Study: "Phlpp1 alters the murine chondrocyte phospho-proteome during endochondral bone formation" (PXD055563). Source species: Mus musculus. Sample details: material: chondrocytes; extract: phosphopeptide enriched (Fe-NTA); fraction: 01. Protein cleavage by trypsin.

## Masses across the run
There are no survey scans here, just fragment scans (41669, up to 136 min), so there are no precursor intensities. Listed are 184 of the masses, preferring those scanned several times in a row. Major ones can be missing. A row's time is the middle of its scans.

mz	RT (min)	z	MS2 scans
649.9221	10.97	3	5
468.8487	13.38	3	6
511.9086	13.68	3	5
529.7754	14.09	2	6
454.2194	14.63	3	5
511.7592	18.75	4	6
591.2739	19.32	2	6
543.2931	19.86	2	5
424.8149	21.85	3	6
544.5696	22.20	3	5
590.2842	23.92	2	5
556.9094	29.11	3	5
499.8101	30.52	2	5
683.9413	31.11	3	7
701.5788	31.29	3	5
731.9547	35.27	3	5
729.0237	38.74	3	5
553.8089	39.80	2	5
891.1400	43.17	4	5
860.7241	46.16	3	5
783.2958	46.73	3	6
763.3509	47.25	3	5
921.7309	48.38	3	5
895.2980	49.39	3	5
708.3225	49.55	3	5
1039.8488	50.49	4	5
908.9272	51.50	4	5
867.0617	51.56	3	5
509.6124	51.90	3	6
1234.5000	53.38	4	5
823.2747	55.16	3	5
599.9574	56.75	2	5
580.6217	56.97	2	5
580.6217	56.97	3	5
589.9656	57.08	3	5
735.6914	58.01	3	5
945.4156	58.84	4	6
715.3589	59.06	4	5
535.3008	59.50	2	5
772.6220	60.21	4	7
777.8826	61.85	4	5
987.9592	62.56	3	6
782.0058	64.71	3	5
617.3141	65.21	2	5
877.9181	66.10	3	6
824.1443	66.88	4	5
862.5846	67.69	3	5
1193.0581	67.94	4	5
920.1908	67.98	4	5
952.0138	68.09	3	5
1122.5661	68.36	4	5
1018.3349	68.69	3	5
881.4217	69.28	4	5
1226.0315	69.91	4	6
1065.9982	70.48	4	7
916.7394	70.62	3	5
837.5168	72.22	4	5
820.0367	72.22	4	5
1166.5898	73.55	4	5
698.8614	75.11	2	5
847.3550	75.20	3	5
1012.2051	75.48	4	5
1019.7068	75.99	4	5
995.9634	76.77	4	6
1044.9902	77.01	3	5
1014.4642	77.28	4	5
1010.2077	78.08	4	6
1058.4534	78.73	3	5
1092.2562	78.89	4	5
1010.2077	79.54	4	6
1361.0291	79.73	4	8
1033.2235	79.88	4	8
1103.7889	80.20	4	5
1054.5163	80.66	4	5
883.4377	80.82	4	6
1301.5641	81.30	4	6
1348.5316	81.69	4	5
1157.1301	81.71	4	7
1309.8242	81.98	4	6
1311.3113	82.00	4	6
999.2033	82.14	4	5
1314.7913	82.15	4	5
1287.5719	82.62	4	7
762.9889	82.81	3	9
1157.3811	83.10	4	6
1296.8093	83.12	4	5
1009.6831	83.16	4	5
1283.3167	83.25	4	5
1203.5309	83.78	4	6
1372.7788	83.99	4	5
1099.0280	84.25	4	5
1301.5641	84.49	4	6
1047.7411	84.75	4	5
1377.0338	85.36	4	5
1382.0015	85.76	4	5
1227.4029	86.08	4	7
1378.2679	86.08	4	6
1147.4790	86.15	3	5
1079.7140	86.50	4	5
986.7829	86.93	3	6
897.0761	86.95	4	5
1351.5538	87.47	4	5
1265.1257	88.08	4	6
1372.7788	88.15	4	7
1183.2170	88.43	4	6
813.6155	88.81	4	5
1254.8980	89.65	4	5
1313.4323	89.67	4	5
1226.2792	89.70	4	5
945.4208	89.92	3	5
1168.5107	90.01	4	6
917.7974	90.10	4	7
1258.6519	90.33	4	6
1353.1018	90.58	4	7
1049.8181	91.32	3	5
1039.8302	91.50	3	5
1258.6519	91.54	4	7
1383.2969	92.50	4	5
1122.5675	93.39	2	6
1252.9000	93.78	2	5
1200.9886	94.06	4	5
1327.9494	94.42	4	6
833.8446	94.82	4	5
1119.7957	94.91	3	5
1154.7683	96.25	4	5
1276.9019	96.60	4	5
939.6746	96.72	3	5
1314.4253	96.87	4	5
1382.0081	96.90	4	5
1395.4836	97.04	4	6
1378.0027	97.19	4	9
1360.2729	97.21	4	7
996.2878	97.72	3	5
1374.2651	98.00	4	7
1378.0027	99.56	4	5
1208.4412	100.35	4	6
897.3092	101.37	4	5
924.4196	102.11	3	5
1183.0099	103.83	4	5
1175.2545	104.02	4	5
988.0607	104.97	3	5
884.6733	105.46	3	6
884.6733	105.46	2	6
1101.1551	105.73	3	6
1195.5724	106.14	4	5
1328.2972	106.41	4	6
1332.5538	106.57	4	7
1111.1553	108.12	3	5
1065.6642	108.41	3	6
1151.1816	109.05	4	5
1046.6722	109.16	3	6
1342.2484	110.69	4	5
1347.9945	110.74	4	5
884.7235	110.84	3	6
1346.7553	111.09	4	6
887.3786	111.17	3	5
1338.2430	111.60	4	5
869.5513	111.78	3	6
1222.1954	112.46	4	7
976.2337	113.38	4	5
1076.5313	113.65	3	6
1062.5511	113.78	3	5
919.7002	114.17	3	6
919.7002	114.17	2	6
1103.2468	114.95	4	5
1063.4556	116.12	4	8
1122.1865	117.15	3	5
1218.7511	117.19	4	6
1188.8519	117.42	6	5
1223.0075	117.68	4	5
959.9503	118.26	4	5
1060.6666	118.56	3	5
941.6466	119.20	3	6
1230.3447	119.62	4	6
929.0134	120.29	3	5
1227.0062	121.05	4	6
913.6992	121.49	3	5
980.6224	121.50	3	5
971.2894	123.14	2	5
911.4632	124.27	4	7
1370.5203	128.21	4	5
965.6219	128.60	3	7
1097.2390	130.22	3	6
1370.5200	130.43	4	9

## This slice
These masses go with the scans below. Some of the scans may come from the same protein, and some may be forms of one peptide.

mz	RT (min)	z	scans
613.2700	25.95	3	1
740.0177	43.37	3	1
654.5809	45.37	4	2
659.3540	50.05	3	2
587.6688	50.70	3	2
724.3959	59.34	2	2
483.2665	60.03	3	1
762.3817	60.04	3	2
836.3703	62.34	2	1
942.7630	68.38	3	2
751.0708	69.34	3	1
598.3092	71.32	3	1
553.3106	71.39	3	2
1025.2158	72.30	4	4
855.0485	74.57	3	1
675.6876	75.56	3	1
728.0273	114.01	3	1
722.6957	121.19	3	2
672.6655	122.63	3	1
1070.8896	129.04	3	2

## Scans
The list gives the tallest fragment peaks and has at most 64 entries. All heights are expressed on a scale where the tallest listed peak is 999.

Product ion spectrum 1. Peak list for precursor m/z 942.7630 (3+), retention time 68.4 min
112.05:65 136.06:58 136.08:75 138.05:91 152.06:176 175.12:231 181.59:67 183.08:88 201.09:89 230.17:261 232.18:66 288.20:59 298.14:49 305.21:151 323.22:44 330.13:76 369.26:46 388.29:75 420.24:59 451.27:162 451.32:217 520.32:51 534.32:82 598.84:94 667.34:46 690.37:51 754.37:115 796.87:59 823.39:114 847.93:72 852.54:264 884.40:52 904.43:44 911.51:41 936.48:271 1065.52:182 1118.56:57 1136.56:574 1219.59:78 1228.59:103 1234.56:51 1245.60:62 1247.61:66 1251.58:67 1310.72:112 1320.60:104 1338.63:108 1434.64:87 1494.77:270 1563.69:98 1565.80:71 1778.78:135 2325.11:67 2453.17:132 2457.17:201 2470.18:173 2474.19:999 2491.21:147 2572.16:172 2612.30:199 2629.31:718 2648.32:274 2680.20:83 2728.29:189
Marked peaks:
- y10-H3PO4, 1136.56
- y8-H3PO4, 936.48
- b8-H3PO4, 1494.77
- b2, 852.54
- y1, 175.12
- y9-H3PO4, 1065.52
- y3, 451.27
- cleaved tag, 305.21
- y6, 754.37
- y7-H3PO4, 823.39
- b6, 1310.72
- b5^2+, 598.84
- b4^2+, 534.32
- immonium Y, 136.08
- b10-H3PO4^2+, 847.93
- b9-H3PO4, 1565.80
- y11-H3PO4, 1251.58
- y2, 288.20
- b8^2+, 796.87
- b7-H3PO4^2+, 690.37
- y5, 667.34
- b1^2+, 369.26
Best candidate: (tmtpro)-K(tmtpro)DSQENS(ph)DAELS(ph)SSEYIR [0.95]
Protein: Chromosome alignment-maintaining phosphoprotein 1 (Champ1, Q8K327)

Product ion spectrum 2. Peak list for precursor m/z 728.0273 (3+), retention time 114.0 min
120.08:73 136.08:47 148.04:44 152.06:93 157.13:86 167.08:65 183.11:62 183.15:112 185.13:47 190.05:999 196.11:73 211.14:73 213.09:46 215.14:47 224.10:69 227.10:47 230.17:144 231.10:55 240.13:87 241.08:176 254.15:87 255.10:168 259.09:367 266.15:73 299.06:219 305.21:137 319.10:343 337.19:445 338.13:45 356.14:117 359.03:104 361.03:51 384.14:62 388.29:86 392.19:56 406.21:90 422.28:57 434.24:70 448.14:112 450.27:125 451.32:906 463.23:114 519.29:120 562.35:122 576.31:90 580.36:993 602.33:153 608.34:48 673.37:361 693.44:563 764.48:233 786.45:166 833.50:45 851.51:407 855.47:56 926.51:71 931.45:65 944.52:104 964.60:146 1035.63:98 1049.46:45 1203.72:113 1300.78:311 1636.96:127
Marked peaks:
- b1, 190.05
- y2, 580.36
- y1, 451.32
- y3, 693.44
- internal PPAA, 337.19
- y5, 851.51
- internal EE, 259.09
- b2, 319.10
- y10, 1300.78
- y4, 764.48
- internal EE-H2O, 241.08
- b2-CH4SO, 255.10
- y6, 964.60
- cleaved tag, 305.21
- y14-H3PO4, 1636.96
- internal PPAAL, 450.27
- y2-H2O, 562.35
- internal EEP, 356.14
- y9, 1203.72
- b3, 448.14
- internal PL-CO, 183.15
- y7, 1035.63
- internal PAA, 240.13
- internal AL-CO, 157.13
- internal PL, 211.14
- internal PPA, 266.15
- b3-CH4SO, 384.14
- internal EE-CO, 231.10
- internal EP, 227.10
- internal AL, 185.13
- internal EEP-H2O, 338.13
- b10-H3PO4, 1049.46
- y5-H2O, 833.50
Best candidate: (ac)-M(ox)EEPLGS(ph)PPAALSALEK(tmtpro) [0.99]
Protein: RILP-like protein 1 (Rilpl1, Q9JJC6)

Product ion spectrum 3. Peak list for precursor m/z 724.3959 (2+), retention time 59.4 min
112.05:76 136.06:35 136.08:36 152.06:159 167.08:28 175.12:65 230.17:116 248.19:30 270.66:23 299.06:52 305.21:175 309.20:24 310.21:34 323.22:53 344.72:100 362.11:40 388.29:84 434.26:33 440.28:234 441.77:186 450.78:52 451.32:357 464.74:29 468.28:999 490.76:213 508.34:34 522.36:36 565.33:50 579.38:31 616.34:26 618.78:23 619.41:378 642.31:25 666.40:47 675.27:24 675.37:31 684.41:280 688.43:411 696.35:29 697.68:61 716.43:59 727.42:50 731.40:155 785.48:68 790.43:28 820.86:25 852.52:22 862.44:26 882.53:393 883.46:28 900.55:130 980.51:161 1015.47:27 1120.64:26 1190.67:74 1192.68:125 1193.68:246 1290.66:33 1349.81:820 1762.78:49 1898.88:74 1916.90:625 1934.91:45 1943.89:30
Marked peaks:
- b1, 468.28
- y4-H3PO4, 688.43
- y6-H3PO4, 882.53
- y3, 619.41
- y1, 451.32
- a1, 440.28
- y6^2+, 490.76
- y6-H3PO4^2+, 441.77
- cleaved tag, 305.21
- y6, 980.51
- b4-H3PO4, 731.40
- y4-H3PO4^2+, 344.72
- y5-H3PO4, 785.48
- b2, 565.33
- internal PPS(ph), 362.11
- immonium Y, 136.08
- y2, 522.36
- y5, 883.46
Best candidate: (tmtpro)-YPPS(ph)PAK(tmtpro) [0.99]
Protein: Aldehyde dehydrogenase, dimeric NADP-preferring (Aldh3a1, P47739)

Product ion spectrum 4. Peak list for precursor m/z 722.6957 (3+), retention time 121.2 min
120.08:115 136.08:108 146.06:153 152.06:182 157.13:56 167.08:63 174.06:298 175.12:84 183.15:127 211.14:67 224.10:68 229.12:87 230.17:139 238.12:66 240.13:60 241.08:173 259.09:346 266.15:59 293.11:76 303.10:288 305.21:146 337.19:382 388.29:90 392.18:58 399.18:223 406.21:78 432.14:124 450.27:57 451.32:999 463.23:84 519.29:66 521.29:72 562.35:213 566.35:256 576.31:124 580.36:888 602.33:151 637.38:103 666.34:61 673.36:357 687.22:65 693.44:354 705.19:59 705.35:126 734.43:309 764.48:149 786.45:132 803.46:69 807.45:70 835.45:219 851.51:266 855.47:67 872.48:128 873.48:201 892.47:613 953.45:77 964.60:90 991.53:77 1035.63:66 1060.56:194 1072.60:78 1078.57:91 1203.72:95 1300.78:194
Relative to scan 2, this peptide measures about 15.99 Da lighter. The peaks in common include that scan's y2, y3, y4, y5, y6, y7, y9 and y10. Moved by the same mass: scan 2's b1 to 174.06, b2 to 303.10, b3 to 432.14.
Marked peaks:
- y1, 451.32
- y2, 580.36
- internal PPAA, 337.19
- y3, 693.44
- b1, 174.06
- b2, 303.10
- y5, 851.51
- y2-H2O, 562.35
- y10, 1300.78
- a1, 146.06
- y4, 764.48
- cleaved tag, 305.21
- b3, 432.14
- y9, 1203.72
- y6, 964.60
- y7, 1035.63
- internal PAA, 240.13
- internal PPA, 266.15
- internal PPAAL, 450.27
Best candidate: (ac)-MEEPLGS(ph)PPAALSALEK(tmtpro) [0.99]
Protein: RILP-like protein 1 (Rilpl1, Q9JJC6)

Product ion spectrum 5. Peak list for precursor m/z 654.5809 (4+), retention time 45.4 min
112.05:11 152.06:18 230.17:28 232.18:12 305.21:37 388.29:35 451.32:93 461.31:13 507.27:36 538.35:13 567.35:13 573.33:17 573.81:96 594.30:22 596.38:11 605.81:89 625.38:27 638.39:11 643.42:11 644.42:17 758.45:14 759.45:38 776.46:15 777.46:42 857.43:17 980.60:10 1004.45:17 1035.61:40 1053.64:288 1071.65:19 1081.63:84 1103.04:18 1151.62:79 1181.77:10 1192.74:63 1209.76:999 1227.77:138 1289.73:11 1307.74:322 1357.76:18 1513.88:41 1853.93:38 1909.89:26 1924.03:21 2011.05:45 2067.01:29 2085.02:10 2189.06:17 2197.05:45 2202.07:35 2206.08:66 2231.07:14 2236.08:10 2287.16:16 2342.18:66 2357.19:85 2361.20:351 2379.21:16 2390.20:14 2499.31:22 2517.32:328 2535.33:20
Marked peaks:
- y1, 451.32
- y13-H2O, 2206.08
- y12-H3PO4, 2011.05
- y7, 1513.88
- cleaved tag, 305.21
- b2, 507.27
- b13-H3PO4, 2067.01
- b3, 594.30
- y11-H3PO4, 1924.03
- b7-H3PO4, 1004.45
Best candidate: (tmtpro)-SDSPES(ph)DTEREK(tmtpro)DK(tmtpro) [0.85]; else other [0.15]
Protein: Pre-mRNA-processing factor 40 homolog A (Prpf40a, Q9R1C7)

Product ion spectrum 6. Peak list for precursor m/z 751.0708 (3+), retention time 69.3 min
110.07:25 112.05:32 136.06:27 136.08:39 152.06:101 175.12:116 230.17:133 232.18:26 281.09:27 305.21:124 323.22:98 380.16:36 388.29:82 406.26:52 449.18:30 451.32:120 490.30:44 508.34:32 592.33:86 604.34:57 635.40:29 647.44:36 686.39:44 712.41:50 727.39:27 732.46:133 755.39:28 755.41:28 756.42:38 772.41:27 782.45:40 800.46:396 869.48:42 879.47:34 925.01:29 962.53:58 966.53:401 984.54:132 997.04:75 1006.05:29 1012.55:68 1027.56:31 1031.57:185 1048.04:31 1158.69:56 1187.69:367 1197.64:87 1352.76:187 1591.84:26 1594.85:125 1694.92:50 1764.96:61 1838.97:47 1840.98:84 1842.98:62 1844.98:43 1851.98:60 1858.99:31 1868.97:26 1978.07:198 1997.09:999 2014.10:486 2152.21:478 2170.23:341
Marked peaks:
- y9-H3PO4, 966.53
- y7, 800.46
- b5, 1187.69
- cleaved tag, 305.21
- y1, 175.12
- b3, 592.33
- b11-H3PO4, 1764.96
- y5, 604.34
- b1, 406.26
- y4, 490.30
- y8-H3PO4, 869.48
- y7-H2O, 782.45
- immonium Y, 136.08
- b4, 755.39
- a4, 727.39
Best candidate: (tmtpro)-TGEYK(tmtpro)PS(ph)PVNTLTR [0.99]
Protein: Protocadherin 7 (Pcdh7, A0A0A6YY83)

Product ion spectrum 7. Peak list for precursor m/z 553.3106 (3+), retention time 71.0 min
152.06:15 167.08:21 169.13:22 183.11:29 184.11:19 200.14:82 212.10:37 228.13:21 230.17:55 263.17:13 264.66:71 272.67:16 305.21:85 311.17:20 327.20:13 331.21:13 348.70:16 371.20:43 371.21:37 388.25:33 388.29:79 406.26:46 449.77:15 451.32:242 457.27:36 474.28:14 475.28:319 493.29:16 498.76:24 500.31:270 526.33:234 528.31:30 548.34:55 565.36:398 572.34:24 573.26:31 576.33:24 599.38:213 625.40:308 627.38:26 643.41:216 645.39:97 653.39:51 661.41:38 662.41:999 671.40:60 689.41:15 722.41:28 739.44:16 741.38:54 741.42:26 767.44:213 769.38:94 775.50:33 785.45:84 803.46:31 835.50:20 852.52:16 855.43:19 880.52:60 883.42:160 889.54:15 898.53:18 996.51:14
Marked peaks:
- y3, 662.41
- y2, 565.36
- b2-H3PO4, 475.28
- y1, 451.32
- b5, 883.42
- y3-NH3, 645.39
- b4, 769.38
- cleaved tag, 305.21
- b5-H3PO4, 785.45
- internal NL-CO, 200.14
- b4-H3PO4, 671.40
- y2-NH3, 548.34
- a4, 741.38
- b1, 406.26
- internal PN, 212.10
- y4, 775.50
- y4^2+, 388.25
- b2, 573.26
- b3-H3PO4, 572.34
- internal NL, 228.13
- internal PVN, 311.17
- internal PN-CO, 184.11
- a5, 855.43
- b6-H3PO4, 898.53
- y5, 889.54
- b6, 996.51
- internal VNL, 327.20
Best candidate: (tmtpro)-TS(ph)PVNLPNK(tmtpro) [0.99]
Protein: Transcription factor SOX-6 (Sox6, P40645)

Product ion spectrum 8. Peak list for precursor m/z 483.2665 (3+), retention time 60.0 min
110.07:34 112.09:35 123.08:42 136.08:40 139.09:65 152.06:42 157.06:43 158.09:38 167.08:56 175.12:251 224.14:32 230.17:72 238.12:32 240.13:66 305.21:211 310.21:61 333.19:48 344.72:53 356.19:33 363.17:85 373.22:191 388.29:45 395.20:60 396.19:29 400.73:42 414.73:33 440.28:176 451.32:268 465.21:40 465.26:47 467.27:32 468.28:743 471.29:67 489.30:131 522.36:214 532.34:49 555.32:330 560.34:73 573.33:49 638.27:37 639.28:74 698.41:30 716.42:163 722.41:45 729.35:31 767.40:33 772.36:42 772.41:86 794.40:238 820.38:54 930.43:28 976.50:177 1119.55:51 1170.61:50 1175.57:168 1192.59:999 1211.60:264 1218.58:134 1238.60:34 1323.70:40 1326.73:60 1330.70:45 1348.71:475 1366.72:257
Same neutral mass as scan 3, in a different charge state. Recurring here: scan 3's b1, y1 and y2.
Marked peaks:
- b1, 468.28
- y1, 451.32
- y2, 522.36
- cleaved tag, 305.21
- a1, 440.28
- y3^2+, 310.21
- y4-H3PO4^2+, 344.72
- immonium Y, 136.08
Best candidate: (tmtpro)-YPPS(ph)PAK(tmtpro) [0.99]
Protein: Aldehyde dehydrogenase, dimeric NADP-preferring (Aldh3a1, P47739)

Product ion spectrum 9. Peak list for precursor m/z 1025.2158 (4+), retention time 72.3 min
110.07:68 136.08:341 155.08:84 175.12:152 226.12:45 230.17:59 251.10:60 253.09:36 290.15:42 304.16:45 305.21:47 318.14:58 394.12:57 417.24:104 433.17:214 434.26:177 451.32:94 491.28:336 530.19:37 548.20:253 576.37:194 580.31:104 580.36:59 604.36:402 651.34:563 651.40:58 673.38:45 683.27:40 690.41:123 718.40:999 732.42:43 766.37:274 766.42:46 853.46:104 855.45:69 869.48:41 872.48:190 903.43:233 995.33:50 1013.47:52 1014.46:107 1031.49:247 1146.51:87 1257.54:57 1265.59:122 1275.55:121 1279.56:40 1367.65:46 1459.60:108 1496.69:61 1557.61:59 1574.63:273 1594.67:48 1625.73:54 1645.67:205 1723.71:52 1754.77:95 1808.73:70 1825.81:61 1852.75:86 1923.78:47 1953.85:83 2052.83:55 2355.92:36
Marked peaks:
- y14^2+, 903.43
- y5, 853.46
- y1, 451.32
- b7-H2O, 1146.51
- immonium H, 110.07
- y2, 580.36
- y3, 651.40
- cleaved tag, 305.21
- y4, 766.42
- b4, 732.42
- b5, 869.48
Best candidate: (tmtpro)-LQGEHS(ph)QNGEEEEAEIQPQPDGEESISDAEK(tmtpro) [0.50]; else (tmtpro)-LQGEHSQNGEEEEAEIQPQPDGEES(ph)ISDAEK(tmtpro) [0.35]
Protein: RILP-like protein 1 (Rilpl1, Q9JJC6)

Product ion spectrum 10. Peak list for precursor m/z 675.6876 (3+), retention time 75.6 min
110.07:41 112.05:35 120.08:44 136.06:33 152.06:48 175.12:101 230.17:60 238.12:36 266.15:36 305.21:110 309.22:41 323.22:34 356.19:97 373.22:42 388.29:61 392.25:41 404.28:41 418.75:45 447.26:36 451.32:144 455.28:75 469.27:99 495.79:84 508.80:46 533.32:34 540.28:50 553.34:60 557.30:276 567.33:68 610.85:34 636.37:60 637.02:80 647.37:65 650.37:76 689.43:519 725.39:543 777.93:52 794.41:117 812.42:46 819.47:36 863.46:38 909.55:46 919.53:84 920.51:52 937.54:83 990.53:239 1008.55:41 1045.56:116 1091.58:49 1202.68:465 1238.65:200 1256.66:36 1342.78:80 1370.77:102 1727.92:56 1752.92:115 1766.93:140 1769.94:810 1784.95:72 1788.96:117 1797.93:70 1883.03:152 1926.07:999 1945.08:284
Marked peaks:
- y7, 725.39
- b3, 689.43
- b8-H3PO4, 1202.68
- y5, 557.30
- y10-H3PO4, 990.53
- y12-H3PO4, 1238.65
- y8-H3PO4, 794.41
- cleaved tag, 305.21
- b10-H3PO4, 1370.77
- y1, 175.12
- b5^2+, 469.27
- y3-NH3, 356.19
- b5-H2O, 919.53
- b5, 937.54
- b9-H3PO4^2+, 650.37
- b7^2+, 567.33
- b12-H3PO4^2+, 777.93
- b5-NH3, 920.51
- y5-NH3, 540.28
- y11-H3PO4, 1091.58
- a5, 909.55
- b6-H2O^2+, 508.80
- b4^2+, 418.75
- immonium F, 120.08
- y3, 373.22
- b4-NH3, 819.47
- internal PAP, 266.15
Best candidate: (tmtpro)-RIDFTPVS(ph)PAPSPTR [0.99]
Protein: PABIR family member 2 (Pabir2, Q6NZE7)

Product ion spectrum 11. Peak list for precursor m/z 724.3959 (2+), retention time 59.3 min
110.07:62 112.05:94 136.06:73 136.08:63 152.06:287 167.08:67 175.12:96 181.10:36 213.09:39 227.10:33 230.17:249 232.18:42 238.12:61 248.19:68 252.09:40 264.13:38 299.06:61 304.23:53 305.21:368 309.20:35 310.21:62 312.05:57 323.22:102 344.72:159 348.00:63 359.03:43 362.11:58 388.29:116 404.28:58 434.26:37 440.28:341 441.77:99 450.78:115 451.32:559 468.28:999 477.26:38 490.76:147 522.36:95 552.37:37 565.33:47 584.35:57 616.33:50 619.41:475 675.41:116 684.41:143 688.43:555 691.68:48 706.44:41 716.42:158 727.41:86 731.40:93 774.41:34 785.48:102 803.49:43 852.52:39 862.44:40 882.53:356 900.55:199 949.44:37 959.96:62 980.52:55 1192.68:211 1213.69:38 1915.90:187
The same precursor as scan 3 and at about the same time. Recurring here: scan 3's b1, b2, y1, y2, y3, y6 and y6^2+.
Marked peaks:
- b1, 468.28
- y1, 451.32
- y4-H3PO4, 688.43
- y3, 619.41
- cleaved tag, 305.21
- y6-H3PO4, 882.53
- a1, 440.28
- y4-H3PO4^2+, 344.72
- y6^2+, 490.76
- parent-H3PO4^2+, 675.41
- y5-H3PO4, 785.48
- y6-H3PO4^2+, 441.77
- y2, 522.36
- b4-H3PO4, 731.40
- immonium Y, 136.08
- internal PPS(ph), 362.11
- y6, 980.52
- b2, 565.33
Best candidate: (tmtpro)-YPPS(ph)PAK(tmtpro) [0.99]
Protein: Aldehyde dehydrogenase, dimeric NADP-preferring (Aldh3a1, P47739)

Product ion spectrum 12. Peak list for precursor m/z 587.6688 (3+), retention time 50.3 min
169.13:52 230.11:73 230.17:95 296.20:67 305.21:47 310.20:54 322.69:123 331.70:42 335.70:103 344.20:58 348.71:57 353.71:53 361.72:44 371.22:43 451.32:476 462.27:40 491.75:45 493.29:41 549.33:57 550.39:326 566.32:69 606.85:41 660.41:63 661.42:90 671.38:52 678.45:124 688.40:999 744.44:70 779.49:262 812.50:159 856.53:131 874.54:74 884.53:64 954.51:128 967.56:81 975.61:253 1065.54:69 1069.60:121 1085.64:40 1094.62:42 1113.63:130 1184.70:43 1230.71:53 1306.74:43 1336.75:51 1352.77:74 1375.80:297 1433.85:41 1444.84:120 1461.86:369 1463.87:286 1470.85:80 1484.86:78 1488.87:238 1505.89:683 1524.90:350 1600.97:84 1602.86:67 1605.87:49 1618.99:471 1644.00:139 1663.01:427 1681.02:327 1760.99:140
Marked peaks:
- b4-H3PO4, 688.40
- y1, 451.32
- y2, 550.39
- y4, 779.49
- y6, 975.61
- parent, 1760.99
- b8-H3PO4, 1113.63
- y3, 678.45
- y3-NH3, 661.42
- b7-H2O, 1065.54
- b6-H3PO4, 884.53
- b3^2+, 310.20
- cleaved tag, 305.21
- b6^2+, 491.75
- b9-H3PO4^2+, 606.85
- b7-H3PO4^2+, 493.29
Best candidate: (tmtpro)-RGTS(ph)PVTQVK(tmtpro) [0.98]
Protein: Transcription factor SOX-6 (Sox6, P40645)

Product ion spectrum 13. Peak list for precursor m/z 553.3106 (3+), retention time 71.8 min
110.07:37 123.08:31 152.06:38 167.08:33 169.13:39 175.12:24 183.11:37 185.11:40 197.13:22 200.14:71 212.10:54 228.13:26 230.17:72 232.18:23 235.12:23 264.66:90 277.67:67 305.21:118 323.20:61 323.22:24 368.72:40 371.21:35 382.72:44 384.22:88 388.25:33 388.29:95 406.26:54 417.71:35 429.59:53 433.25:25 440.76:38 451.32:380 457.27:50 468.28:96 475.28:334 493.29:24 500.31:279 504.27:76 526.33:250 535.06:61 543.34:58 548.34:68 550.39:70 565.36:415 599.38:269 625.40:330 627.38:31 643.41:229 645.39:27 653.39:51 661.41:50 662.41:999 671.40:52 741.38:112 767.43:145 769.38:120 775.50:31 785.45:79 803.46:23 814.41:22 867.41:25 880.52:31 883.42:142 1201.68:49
Same precursor as scan 7. The peaks in common include scan 7's b1, b4, b5, y1, y2, y3, y4 and y4^2+.
Marked peaks:
- y3, 662.41
- y2, 565.36
- y1, 451.32
- b2-H3PO4, 475.28
- b5, 883.42
- b4, 769.38
- cleaved tag, 305.21
- a4, 741.38
- b5-H3PO4, 785.45
- internal NL-CO, 200.14
- y2-NH3, 548.34
- y3-NH3^2+, 323.20
- y7^2+, 543.34
- b1, 406.26
- internal PN, 212.10
- b4-H3PO4, 671.40
- internal PV-CO, 169.13
- y4^2+, 388.25
- y4, 775.50
- y3-NH3, 645.39
- internal NL, 228.13
- internal PV, 197.13
Best candidate: (tmtpro)-TS(ph)PVNLPNK(tmtpro) [0.99]
Protein: Transcription factor SOX-6 (Sox6, P40645)

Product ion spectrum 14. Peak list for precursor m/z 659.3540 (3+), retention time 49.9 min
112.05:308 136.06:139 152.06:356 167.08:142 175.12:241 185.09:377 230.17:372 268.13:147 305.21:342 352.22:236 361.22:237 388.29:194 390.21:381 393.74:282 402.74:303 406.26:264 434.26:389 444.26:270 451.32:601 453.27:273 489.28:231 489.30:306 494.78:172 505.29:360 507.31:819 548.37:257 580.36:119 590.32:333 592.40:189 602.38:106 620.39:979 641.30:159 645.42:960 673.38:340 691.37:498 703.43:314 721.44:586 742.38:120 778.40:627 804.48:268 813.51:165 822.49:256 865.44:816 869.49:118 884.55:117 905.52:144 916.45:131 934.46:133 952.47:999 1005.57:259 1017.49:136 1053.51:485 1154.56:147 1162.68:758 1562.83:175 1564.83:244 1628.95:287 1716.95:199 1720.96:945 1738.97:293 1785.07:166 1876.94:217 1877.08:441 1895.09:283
Marked peaks:
- y10, 952.47
- b3, 620.39
- b2, 507.31
- y9, 865.44
- y8, 778.40
- b4, 721.44
- y7, 691.37
- y11, 1053.51
- y4, 390.21
- cleaved tag, 305.21
- y6, 590.32
- b4-H2O, 703.43
- b2-H2O, 489.30
- b5-H2O, 804.48
- b1, 406.26
- b5, 822.49
- y1, 175.12
- y5, 489.28
- a3, 592.40
- y12, 1154.56
- b6-H2O, 905.52
- y10-H2O, 934.46
- b3-H2O, 602.38
Best candidate: (tmtpro)-TTITTTTSSSTTVGSAR [0.99]
Protein: Myeloid-associated differentiation marker (Myadm, O35682)

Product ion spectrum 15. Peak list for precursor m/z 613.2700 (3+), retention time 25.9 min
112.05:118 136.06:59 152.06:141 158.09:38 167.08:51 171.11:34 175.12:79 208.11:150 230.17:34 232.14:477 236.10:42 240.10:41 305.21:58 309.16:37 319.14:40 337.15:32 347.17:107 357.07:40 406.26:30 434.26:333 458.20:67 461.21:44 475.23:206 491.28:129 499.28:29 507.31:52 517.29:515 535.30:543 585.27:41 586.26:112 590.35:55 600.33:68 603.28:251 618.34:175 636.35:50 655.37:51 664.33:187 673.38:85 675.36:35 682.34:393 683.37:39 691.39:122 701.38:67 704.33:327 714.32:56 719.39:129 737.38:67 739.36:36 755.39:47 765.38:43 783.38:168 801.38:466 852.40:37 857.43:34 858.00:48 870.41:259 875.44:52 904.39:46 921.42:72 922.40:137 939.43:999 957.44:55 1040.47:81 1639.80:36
Marked peaks:
- b2, 535.30
- b2-H2O, 517.29
- y2, 232.14
- y7, 801.38
- b3, 682.34
- b1, 434.26
- y6, 704.33
- y5, 603.28
- y4, 475.23
- b3-H2O, 664.33
- b3-CH4SO, 618.34
- b4, 783.38
- b4-CH4SO, 719.39
- y5-NH3, 586.26
- y3, 347.17
- y1, 175.12
- y4-NH3, 458.20
- cleaved tag, 305.21
- y9-H3PO4, 957.44
- a2, 507.31
- a4, 755.39
- b4-H2O, 765.38
- y5-H2O, 585.27
- y1-NH3, 158.09
- a1, 406.26
Best candidate: (tmtpro)-ETM(ox)TSS(ph)PTQQDGR [0.85]; else (tmtpro)-ETM(ox)TS(ph)SPTQQDGR [0.10]
Protein: Centrosome-associated protein CEP250 (Cep250, Q60952)

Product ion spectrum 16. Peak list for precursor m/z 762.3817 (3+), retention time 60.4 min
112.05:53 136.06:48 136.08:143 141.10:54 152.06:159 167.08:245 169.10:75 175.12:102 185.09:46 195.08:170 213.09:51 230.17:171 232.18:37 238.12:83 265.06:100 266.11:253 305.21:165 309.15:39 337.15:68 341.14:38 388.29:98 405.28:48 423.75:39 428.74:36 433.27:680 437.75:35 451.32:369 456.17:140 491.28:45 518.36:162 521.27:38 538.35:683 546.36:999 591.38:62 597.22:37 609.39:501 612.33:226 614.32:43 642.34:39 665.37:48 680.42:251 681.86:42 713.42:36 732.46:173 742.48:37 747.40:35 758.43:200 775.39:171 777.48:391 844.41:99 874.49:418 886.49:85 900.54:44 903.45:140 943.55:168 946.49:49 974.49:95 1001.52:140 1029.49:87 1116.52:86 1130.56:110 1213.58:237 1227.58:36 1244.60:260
Marked peaks:
- b2, 546.36
- y2, 538.35
- b1, 433.27
- y3, 609.39
- y5, 777.48
- y1, 451.32
- b8, 1244.60
- y4, 680.42
- b4, 758.43
- y7-H3PO4, 943.55
- cleaved tag, 305.21
- a2, 518.36
- internal PDQD, 456.17
- b6, 1001.52
- b7, 1130.56
- internal PS(ph), 265.06
- b5, 886.49
- internal PA, 169.10
- y3-H2O, 591.38
- internal PA-CO, 141.10
- internal PD, 213.09
- a1, 405.28
- internal PD-CO, 185.09
- y6-H3PO4^2+, 423.75
- y7^2+, 521.27
- internal PDQ, 341.14
- b8-NH3, 1227.58
Best candidate: (tmtpro)-QIPDQDENPS(ph)PAASK(tmtpro) [0.99]
Protein: Serine/threonine-protein kinase 10 (Stk10, O55098)

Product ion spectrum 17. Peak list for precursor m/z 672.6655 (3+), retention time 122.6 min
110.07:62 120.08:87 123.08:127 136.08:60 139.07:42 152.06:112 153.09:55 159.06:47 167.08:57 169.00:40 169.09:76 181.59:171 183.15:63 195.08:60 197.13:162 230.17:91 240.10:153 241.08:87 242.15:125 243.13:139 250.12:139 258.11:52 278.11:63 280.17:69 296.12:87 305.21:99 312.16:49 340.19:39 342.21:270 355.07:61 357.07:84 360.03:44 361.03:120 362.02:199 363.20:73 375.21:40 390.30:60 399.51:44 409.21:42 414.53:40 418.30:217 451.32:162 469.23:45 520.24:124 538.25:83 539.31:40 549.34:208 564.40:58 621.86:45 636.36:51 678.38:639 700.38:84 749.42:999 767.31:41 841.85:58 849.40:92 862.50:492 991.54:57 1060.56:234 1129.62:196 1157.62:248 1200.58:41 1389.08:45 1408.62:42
Marked peaks:
- b4, 749.42
- b3, 678.38
- b5, 862.50
- b8-H3PO4, 1157.62
- b7-H3PO4, 1060.56
- b1, 418.30
- b2, 549.34
- internal EQ-H2O, 240.10
- y2-NH3, 243.13
- y2-H2O, 242.15
- cleaved tag, 305.21
- a1, 390.30
- b6, 991.54
- internal EQ, 258.11
- internal PLEE, 469.23
- internal PLE, 340.19
Best candidate: (tmtpro)-LMEALES(ph)PLEEQQI isolated at M+2 [0.99]
Protein: Chromosome alignment-maintaining phosphoprotein 1 (Champ1, Q8K327)

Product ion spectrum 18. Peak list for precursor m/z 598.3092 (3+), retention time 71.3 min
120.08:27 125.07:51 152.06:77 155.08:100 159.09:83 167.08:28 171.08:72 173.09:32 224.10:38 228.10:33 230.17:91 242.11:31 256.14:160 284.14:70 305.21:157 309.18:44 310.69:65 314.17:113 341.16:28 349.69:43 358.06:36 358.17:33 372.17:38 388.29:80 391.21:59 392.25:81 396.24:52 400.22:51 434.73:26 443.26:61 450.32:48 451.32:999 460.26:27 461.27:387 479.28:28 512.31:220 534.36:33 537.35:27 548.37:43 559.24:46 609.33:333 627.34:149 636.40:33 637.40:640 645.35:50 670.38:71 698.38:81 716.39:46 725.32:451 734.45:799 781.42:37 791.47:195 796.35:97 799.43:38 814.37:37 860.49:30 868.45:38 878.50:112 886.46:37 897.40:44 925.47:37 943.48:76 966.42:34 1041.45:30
Marked peaks:
- y1, 451.32
- y3, 734.45
- y2, 637.40
- b4-H2O, 725.32
- b2-H3PO4, 461.27
- y9-NH3^2+, 609.33
- y4, 791.47
- internal PW-CO, 256.14
- cleaved tag, 305.21
- y5, 878.50
- internal GP, 155.08
- b5-H2O, 796.35
- immonium W, 159.09
- b1, 392.25
- internal PW, 284.14
- y2-NH3^2+, 310.69
- y4^2+, 396.24
- b4-H3PO4, 645.35
- b2, 559.24
- b5-H3PO4, 716.39
- b6-H2O, 897.40
- internal SGP-H2O, 224.10
- b5, 814.37
- internal AT, 173.09
- internal SGP, 242.11
- y5-H2O, 860.49
- b8-H2O, 1041.45
- internal GPW, 341.16
Best candidate: (tmtpro)-SS(ph)PSATSGPWK(tmtpro) [0.98]
Protein: Chromosome alignment-maintaining phosphoprotein 1 (Champ1, Q8K327)

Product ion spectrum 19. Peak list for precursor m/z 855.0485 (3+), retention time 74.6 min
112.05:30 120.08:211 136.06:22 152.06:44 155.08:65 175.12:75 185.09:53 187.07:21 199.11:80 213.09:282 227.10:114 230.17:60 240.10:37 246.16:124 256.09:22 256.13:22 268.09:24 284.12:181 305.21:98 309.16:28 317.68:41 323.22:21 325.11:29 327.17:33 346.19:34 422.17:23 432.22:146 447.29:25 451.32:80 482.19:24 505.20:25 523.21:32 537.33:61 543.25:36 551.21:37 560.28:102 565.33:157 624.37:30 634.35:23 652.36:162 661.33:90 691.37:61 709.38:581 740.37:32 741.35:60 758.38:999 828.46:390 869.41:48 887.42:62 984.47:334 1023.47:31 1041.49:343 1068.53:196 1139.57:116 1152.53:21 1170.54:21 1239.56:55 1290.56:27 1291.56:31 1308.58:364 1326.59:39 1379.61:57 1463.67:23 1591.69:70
Marked peaks:
- y7, 758.38
- b4, 709.38
- y10, 1041.49
- y9, 984.47
- internal PD, 213.09
- immonium F, 120.08
- b7, 1068.53
- internal PDA, 284.12
- b3, 652.36
- b2, 565.33
- y4, 432.22
- y2, 246.16
- b8, 1139.57
- internal PE, 227.10
- y5, 560.28
- cleaved tag, 305.21
- y6, 661.33
- internal PT, 199.11
- y1, 175.12
- internal GP, 155.08
- y8, 887.42
- b4-H2O, 691.37
- a2, 537.33
- y7-NH3, 741.35
- y12-H3PO4, 1239.56
- internal PD-CO, 185.09
- y8-H2O, 869.41
- y13-H3PO4, 1326.59
- y5-NH3, 543.25
- internal PTQ, 327.17
- y7-H2O, 740.37
- y10-H2O, 1023.47
- a3, 624.37
- internal PTQ-H2O, 309.16
- b3-H2O, 634.35
- y11-H2O, 1152.53
- y11, 1170.54
- internal DA, 187.07
Best candidate: (tmtpro)-PYSGFPDASS(ph)EGPEPTQGEAR [0.80]; else (tmtpro)-PYSGFPDAS(ph)SEGPEPTQGEAR [0.15]
Protein: Caveolae-associated protein 1 (Cavin1, O54724)

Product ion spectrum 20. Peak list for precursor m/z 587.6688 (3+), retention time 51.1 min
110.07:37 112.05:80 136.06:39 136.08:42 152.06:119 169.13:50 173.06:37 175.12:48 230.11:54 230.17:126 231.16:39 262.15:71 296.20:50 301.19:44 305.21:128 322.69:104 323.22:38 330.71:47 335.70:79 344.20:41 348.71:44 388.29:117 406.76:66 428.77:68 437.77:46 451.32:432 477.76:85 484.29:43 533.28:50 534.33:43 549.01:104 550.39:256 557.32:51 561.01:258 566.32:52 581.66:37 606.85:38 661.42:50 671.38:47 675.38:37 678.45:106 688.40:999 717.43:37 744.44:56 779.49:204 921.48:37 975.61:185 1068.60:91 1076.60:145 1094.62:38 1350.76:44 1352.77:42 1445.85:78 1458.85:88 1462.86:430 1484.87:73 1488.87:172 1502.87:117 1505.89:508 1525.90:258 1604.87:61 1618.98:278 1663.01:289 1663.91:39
The same precursor as scan 12. The peaks in common include scan 12's y1, y2, y3, y4 and y6.
Marked peaks:
- b4-H3PO4, 688.40
- y1, 451.32
- y2, 550.39
- y4, 779.49
- y6, 975.61
- cleaved tag, 305.21
- y3, 678.45
- b8-H3PO4^2+, 557.32
- b7-H2O^2+, 533.28
- y3-NH3, 661.42
- b3-H2O^2+, 301.19
- b1^2+, 231.16
- b9-H3PO4^2+, 606.85
- parent-H2O^3+, 581.66
Best candidate: (tmtpro)-RGTS(ph)PVTQVK(tmtpro) [0.55]; else (tmtpro)-RGT(ph)SPVTQVK(tmtpro) [0.45]
Protein: Transcription factor SOX-6 (Sox6, P40645)

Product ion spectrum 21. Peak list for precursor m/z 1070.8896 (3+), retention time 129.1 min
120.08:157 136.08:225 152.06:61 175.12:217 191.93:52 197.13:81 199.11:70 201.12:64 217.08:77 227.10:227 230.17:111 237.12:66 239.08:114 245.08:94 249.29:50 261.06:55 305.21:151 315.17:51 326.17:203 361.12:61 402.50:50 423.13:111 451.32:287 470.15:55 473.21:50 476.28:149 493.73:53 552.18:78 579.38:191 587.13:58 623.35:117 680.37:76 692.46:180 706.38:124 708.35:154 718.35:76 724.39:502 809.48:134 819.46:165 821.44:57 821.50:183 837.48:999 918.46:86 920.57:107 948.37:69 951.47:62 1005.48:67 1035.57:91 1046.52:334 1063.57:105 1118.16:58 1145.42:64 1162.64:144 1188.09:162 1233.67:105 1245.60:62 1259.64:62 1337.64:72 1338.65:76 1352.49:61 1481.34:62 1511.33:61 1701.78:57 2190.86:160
Marked peaks:
- b5, 837.48
- b4, 724.39
- y1, 451.32
- internal PE, 227.10
- immonium Y, 136.08
- internal PEV, 326.17
- y2, 579.38
- y4, 821.50
- y3, 692.46
- b5-H2O, 819.46
- immonium F, 120.08
- cleaved tag, 305.21
- b2, 476.28
- b8, 1162.64
- a5, 809.48
- b4-H2O, 706.38
- b3, 623.35
- internal C(cam)FD, 423.13
- y5, 920.57
- b7, 1063.57
- b9, 1233.67
- internal DE, 245.08
- a7, 1035.57
- internal EC(cam)FD, 552.18
- internal DE-CO, 217.08
- internal PE-CO, 199.11
- internal AEC(cam), 361.12
Best candidate: (tmtpro)-GNFTLPEVAEC(cam)FDEITYVELQK(tmtpro) [0.99]
Protein: Heterogeneous nuclear ribonucleoprotein U (Hnrnpu, Q8VEK3)

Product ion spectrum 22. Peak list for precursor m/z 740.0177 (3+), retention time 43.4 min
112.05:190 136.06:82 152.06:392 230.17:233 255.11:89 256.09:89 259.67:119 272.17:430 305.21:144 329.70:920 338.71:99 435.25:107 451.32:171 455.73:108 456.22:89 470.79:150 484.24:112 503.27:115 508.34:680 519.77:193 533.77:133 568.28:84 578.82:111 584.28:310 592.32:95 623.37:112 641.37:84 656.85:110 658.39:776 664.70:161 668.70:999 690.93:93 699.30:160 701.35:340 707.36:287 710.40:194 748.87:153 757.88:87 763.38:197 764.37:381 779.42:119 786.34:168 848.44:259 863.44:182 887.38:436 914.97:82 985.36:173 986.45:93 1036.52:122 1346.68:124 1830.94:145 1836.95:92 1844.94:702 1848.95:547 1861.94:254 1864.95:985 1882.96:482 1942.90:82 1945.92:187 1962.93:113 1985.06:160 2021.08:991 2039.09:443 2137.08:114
Marked peaks:
- b4-H3PO4^2+, 329.70
- b4-H3PO4, 658.39
- y2, 508.34
- parent-H3PO4^3+, 707.36
- y4, 710.40
- y1, 451.32
- cleaved tag, 305.21
- b8^2+, 533.77
- y5-H3PO4, 779.42
- b2^2+, 259.67
- b7^2+, 484.24
- y3, 623.37
- b10-H3PO4^2+, 578.82
- b6^2+, 455.73
- b7-H3PO4^2+, 435.25
- b9-H2O^2+, 568.28
Best candidate: (tmtpro)-GRAS(ph)PGGVSTSS(ph)SDGK(tmtpro) [0.50]; else (tmtpro)-GRAS(ph)PGGVS(ph)TSSSDGK(tmtpro) [0.25]; else (tmtpro)-GRAS(ph)PGGVSTS(ph)SSDGK(tmtpro) [0.20]
Protein: Atrophin-1 (Atn1, O35126)

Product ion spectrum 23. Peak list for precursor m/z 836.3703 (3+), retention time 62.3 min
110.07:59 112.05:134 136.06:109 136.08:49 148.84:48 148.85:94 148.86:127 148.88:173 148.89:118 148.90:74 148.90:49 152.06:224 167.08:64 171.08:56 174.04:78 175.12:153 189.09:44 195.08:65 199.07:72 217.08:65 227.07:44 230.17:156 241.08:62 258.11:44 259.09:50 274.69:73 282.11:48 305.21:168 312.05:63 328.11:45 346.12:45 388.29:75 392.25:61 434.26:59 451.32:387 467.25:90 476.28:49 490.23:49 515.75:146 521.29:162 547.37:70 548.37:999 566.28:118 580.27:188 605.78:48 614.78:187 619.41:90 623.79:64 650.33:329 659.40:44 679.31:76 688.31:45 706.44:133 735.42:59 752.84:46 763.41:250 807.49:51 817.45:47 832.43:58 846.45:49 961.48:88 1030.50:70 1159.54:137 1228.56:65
Marked peaks:
- y2, 548.37
- y1, 451.32
- b3, 650.33
- b4, 763.41
- cleaved tag, 305.21
- b2, 521.29
- y4, 706.44
- y3, 619.41
- b6-H3PO4, 961.48
- y2^2+, 274.69
- b1, 392.25
- a4, 735.42
- b5-H3PO4, 832.43
- y5, 807.49
- internal ESE-H2O, 328.11
- internal ESE, 346.12
Best candidate: (tmtpro)-SEEIS(ph)ES(ph)ESEETSAPK(tmtpro) [0.50]; else (tmtpro)-SEEIS(ph)ESES(ph)EETSAPK(tmtpro) [0.35]; else (tmtpro)-SEEISES(ph)ES(ph)EETSAPK(tmtpro) [0.10]
Protein: Atrophin-1 (Atn1, O35126)

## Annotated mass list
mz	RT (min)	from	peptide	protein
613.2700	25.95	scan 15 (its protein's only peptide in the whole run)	(tmtpro)-ETM(ox)TSS(ph)PTQQDGR (site uncertain)	Cep250 (rests on one peptide)
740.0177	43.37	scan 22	(tmtpro)-GRAS(ph)PGGVSTSS(ph)SDGK(tmtpro) (site uncertain)	Atn1
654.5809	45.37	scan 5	(tmtpro)-SDSPES(ph)DTEREK(tmtpro)DK(tmtpro)	Prpf40a
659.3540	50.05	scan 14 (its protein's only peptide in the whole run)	(tmtpro)-TTITTTTSSSTTVGSAR	Myadm (rests on one peptide)
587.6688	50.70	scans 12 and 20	(tmtpro)-RGTS(ph)PVTQVK(tmtpro)	Sox6
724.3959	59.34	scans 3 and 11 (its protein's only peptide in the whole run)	(tmtpro)-YPPS(ph)PAK(tmtpro)	Aldh3a1 (rests on one peptide)
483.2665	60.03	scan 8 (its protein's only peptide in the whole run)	(tmtpro)-YPPS(ph)PAK(tmtpro)	Aldh3a1 (rests on one peptide)
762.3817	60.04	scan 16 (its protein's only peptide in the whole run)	(tmtpro)-QIPDQDENPS(ph)PAASK(tmtpro)	Stk10 (rests on one peptide)
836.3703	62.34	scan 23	(tmtpro)-SEEIS(ph)ES(ph)ESEETSAPK(tmtpro) (site uncertain)	Atn1
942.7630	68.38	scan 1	(tmtpro)-K(tmtpro)DSQENS(ph)DAELS(ph)SSEYIR	Champ1
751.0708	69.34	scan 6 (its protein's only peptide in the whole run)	(tmtpro)-TGEYK(tmtpro)PS(ph)PVNTLTR	Pcdh7 (rests on one peptide)
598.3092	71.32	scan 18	(tmtpro)-SS(ph)PSATSGPWK(tmtpro)	Champ1
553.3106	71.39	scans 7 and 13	(tmtpro)-TS(ph)PVNLPNK(tmtpro)	Sox6
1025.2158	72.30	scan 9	(tmtpro)-LQGEHS(ph)QNGEEEEAEIQPQPDGEESISDAEK(tmtpro) (site uncertain)	Rilpl1
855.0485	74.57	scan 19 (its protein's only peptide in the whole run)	(tmtpro)-PYSGFPDASS(ph)EGPEPTQGEAR (site uncertain)	Cavin1 (rests on one peptide)
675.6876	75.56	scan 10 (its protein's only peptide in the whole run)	(tmtpro)-RIDFTPVS(ph)PAPSPTR	Pabir2 (rests on one peptide)
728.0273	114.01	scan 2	(ac)-M(ox)EEPLGS(ph)PPAALSALEK(tmtpro)	Rilpl1
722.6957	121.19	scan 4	(ac)-MEEPLGS(ph)PPAALSALEK(tmtpro)	Rilpl1
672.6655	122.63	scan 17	(tmtpro)-LMEALES(ph)PLEEQQI isolated at M+2	Champ1
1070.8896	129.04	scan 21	(tmtpro)-GNFTLPEVAEC(cam)FDEITYVELQK(tmtpro)	Hnrnpu

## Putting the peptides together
- Scans 1, 17 and 18: 3 peptides of Chromosome alignment-maintaining phosphoprotein 1 (Champ1, Q8K327). These scans cover residues 315-325, 611-628 and 789-802 of its 802 residues.
- Scans 2, 4 and 9: 2 peptides of RILP-like protein 1 (Rilpl1, Q9JJC6). These scans cover residues 1-17 and 254-284 of its 406 residues.
- Scans 7, 12, 13 and 20: 2 peptides of Transcription factor SOX-6 (Sox6, P40645). These scans cover residues 408-417 and 453-461 of its 827 residues.
- Scans 22 and 23: 2 peptides of Atrophin-1 (Atn1, O35126). These scans cover residues 31-46 and 73-88 of its 1175 residues.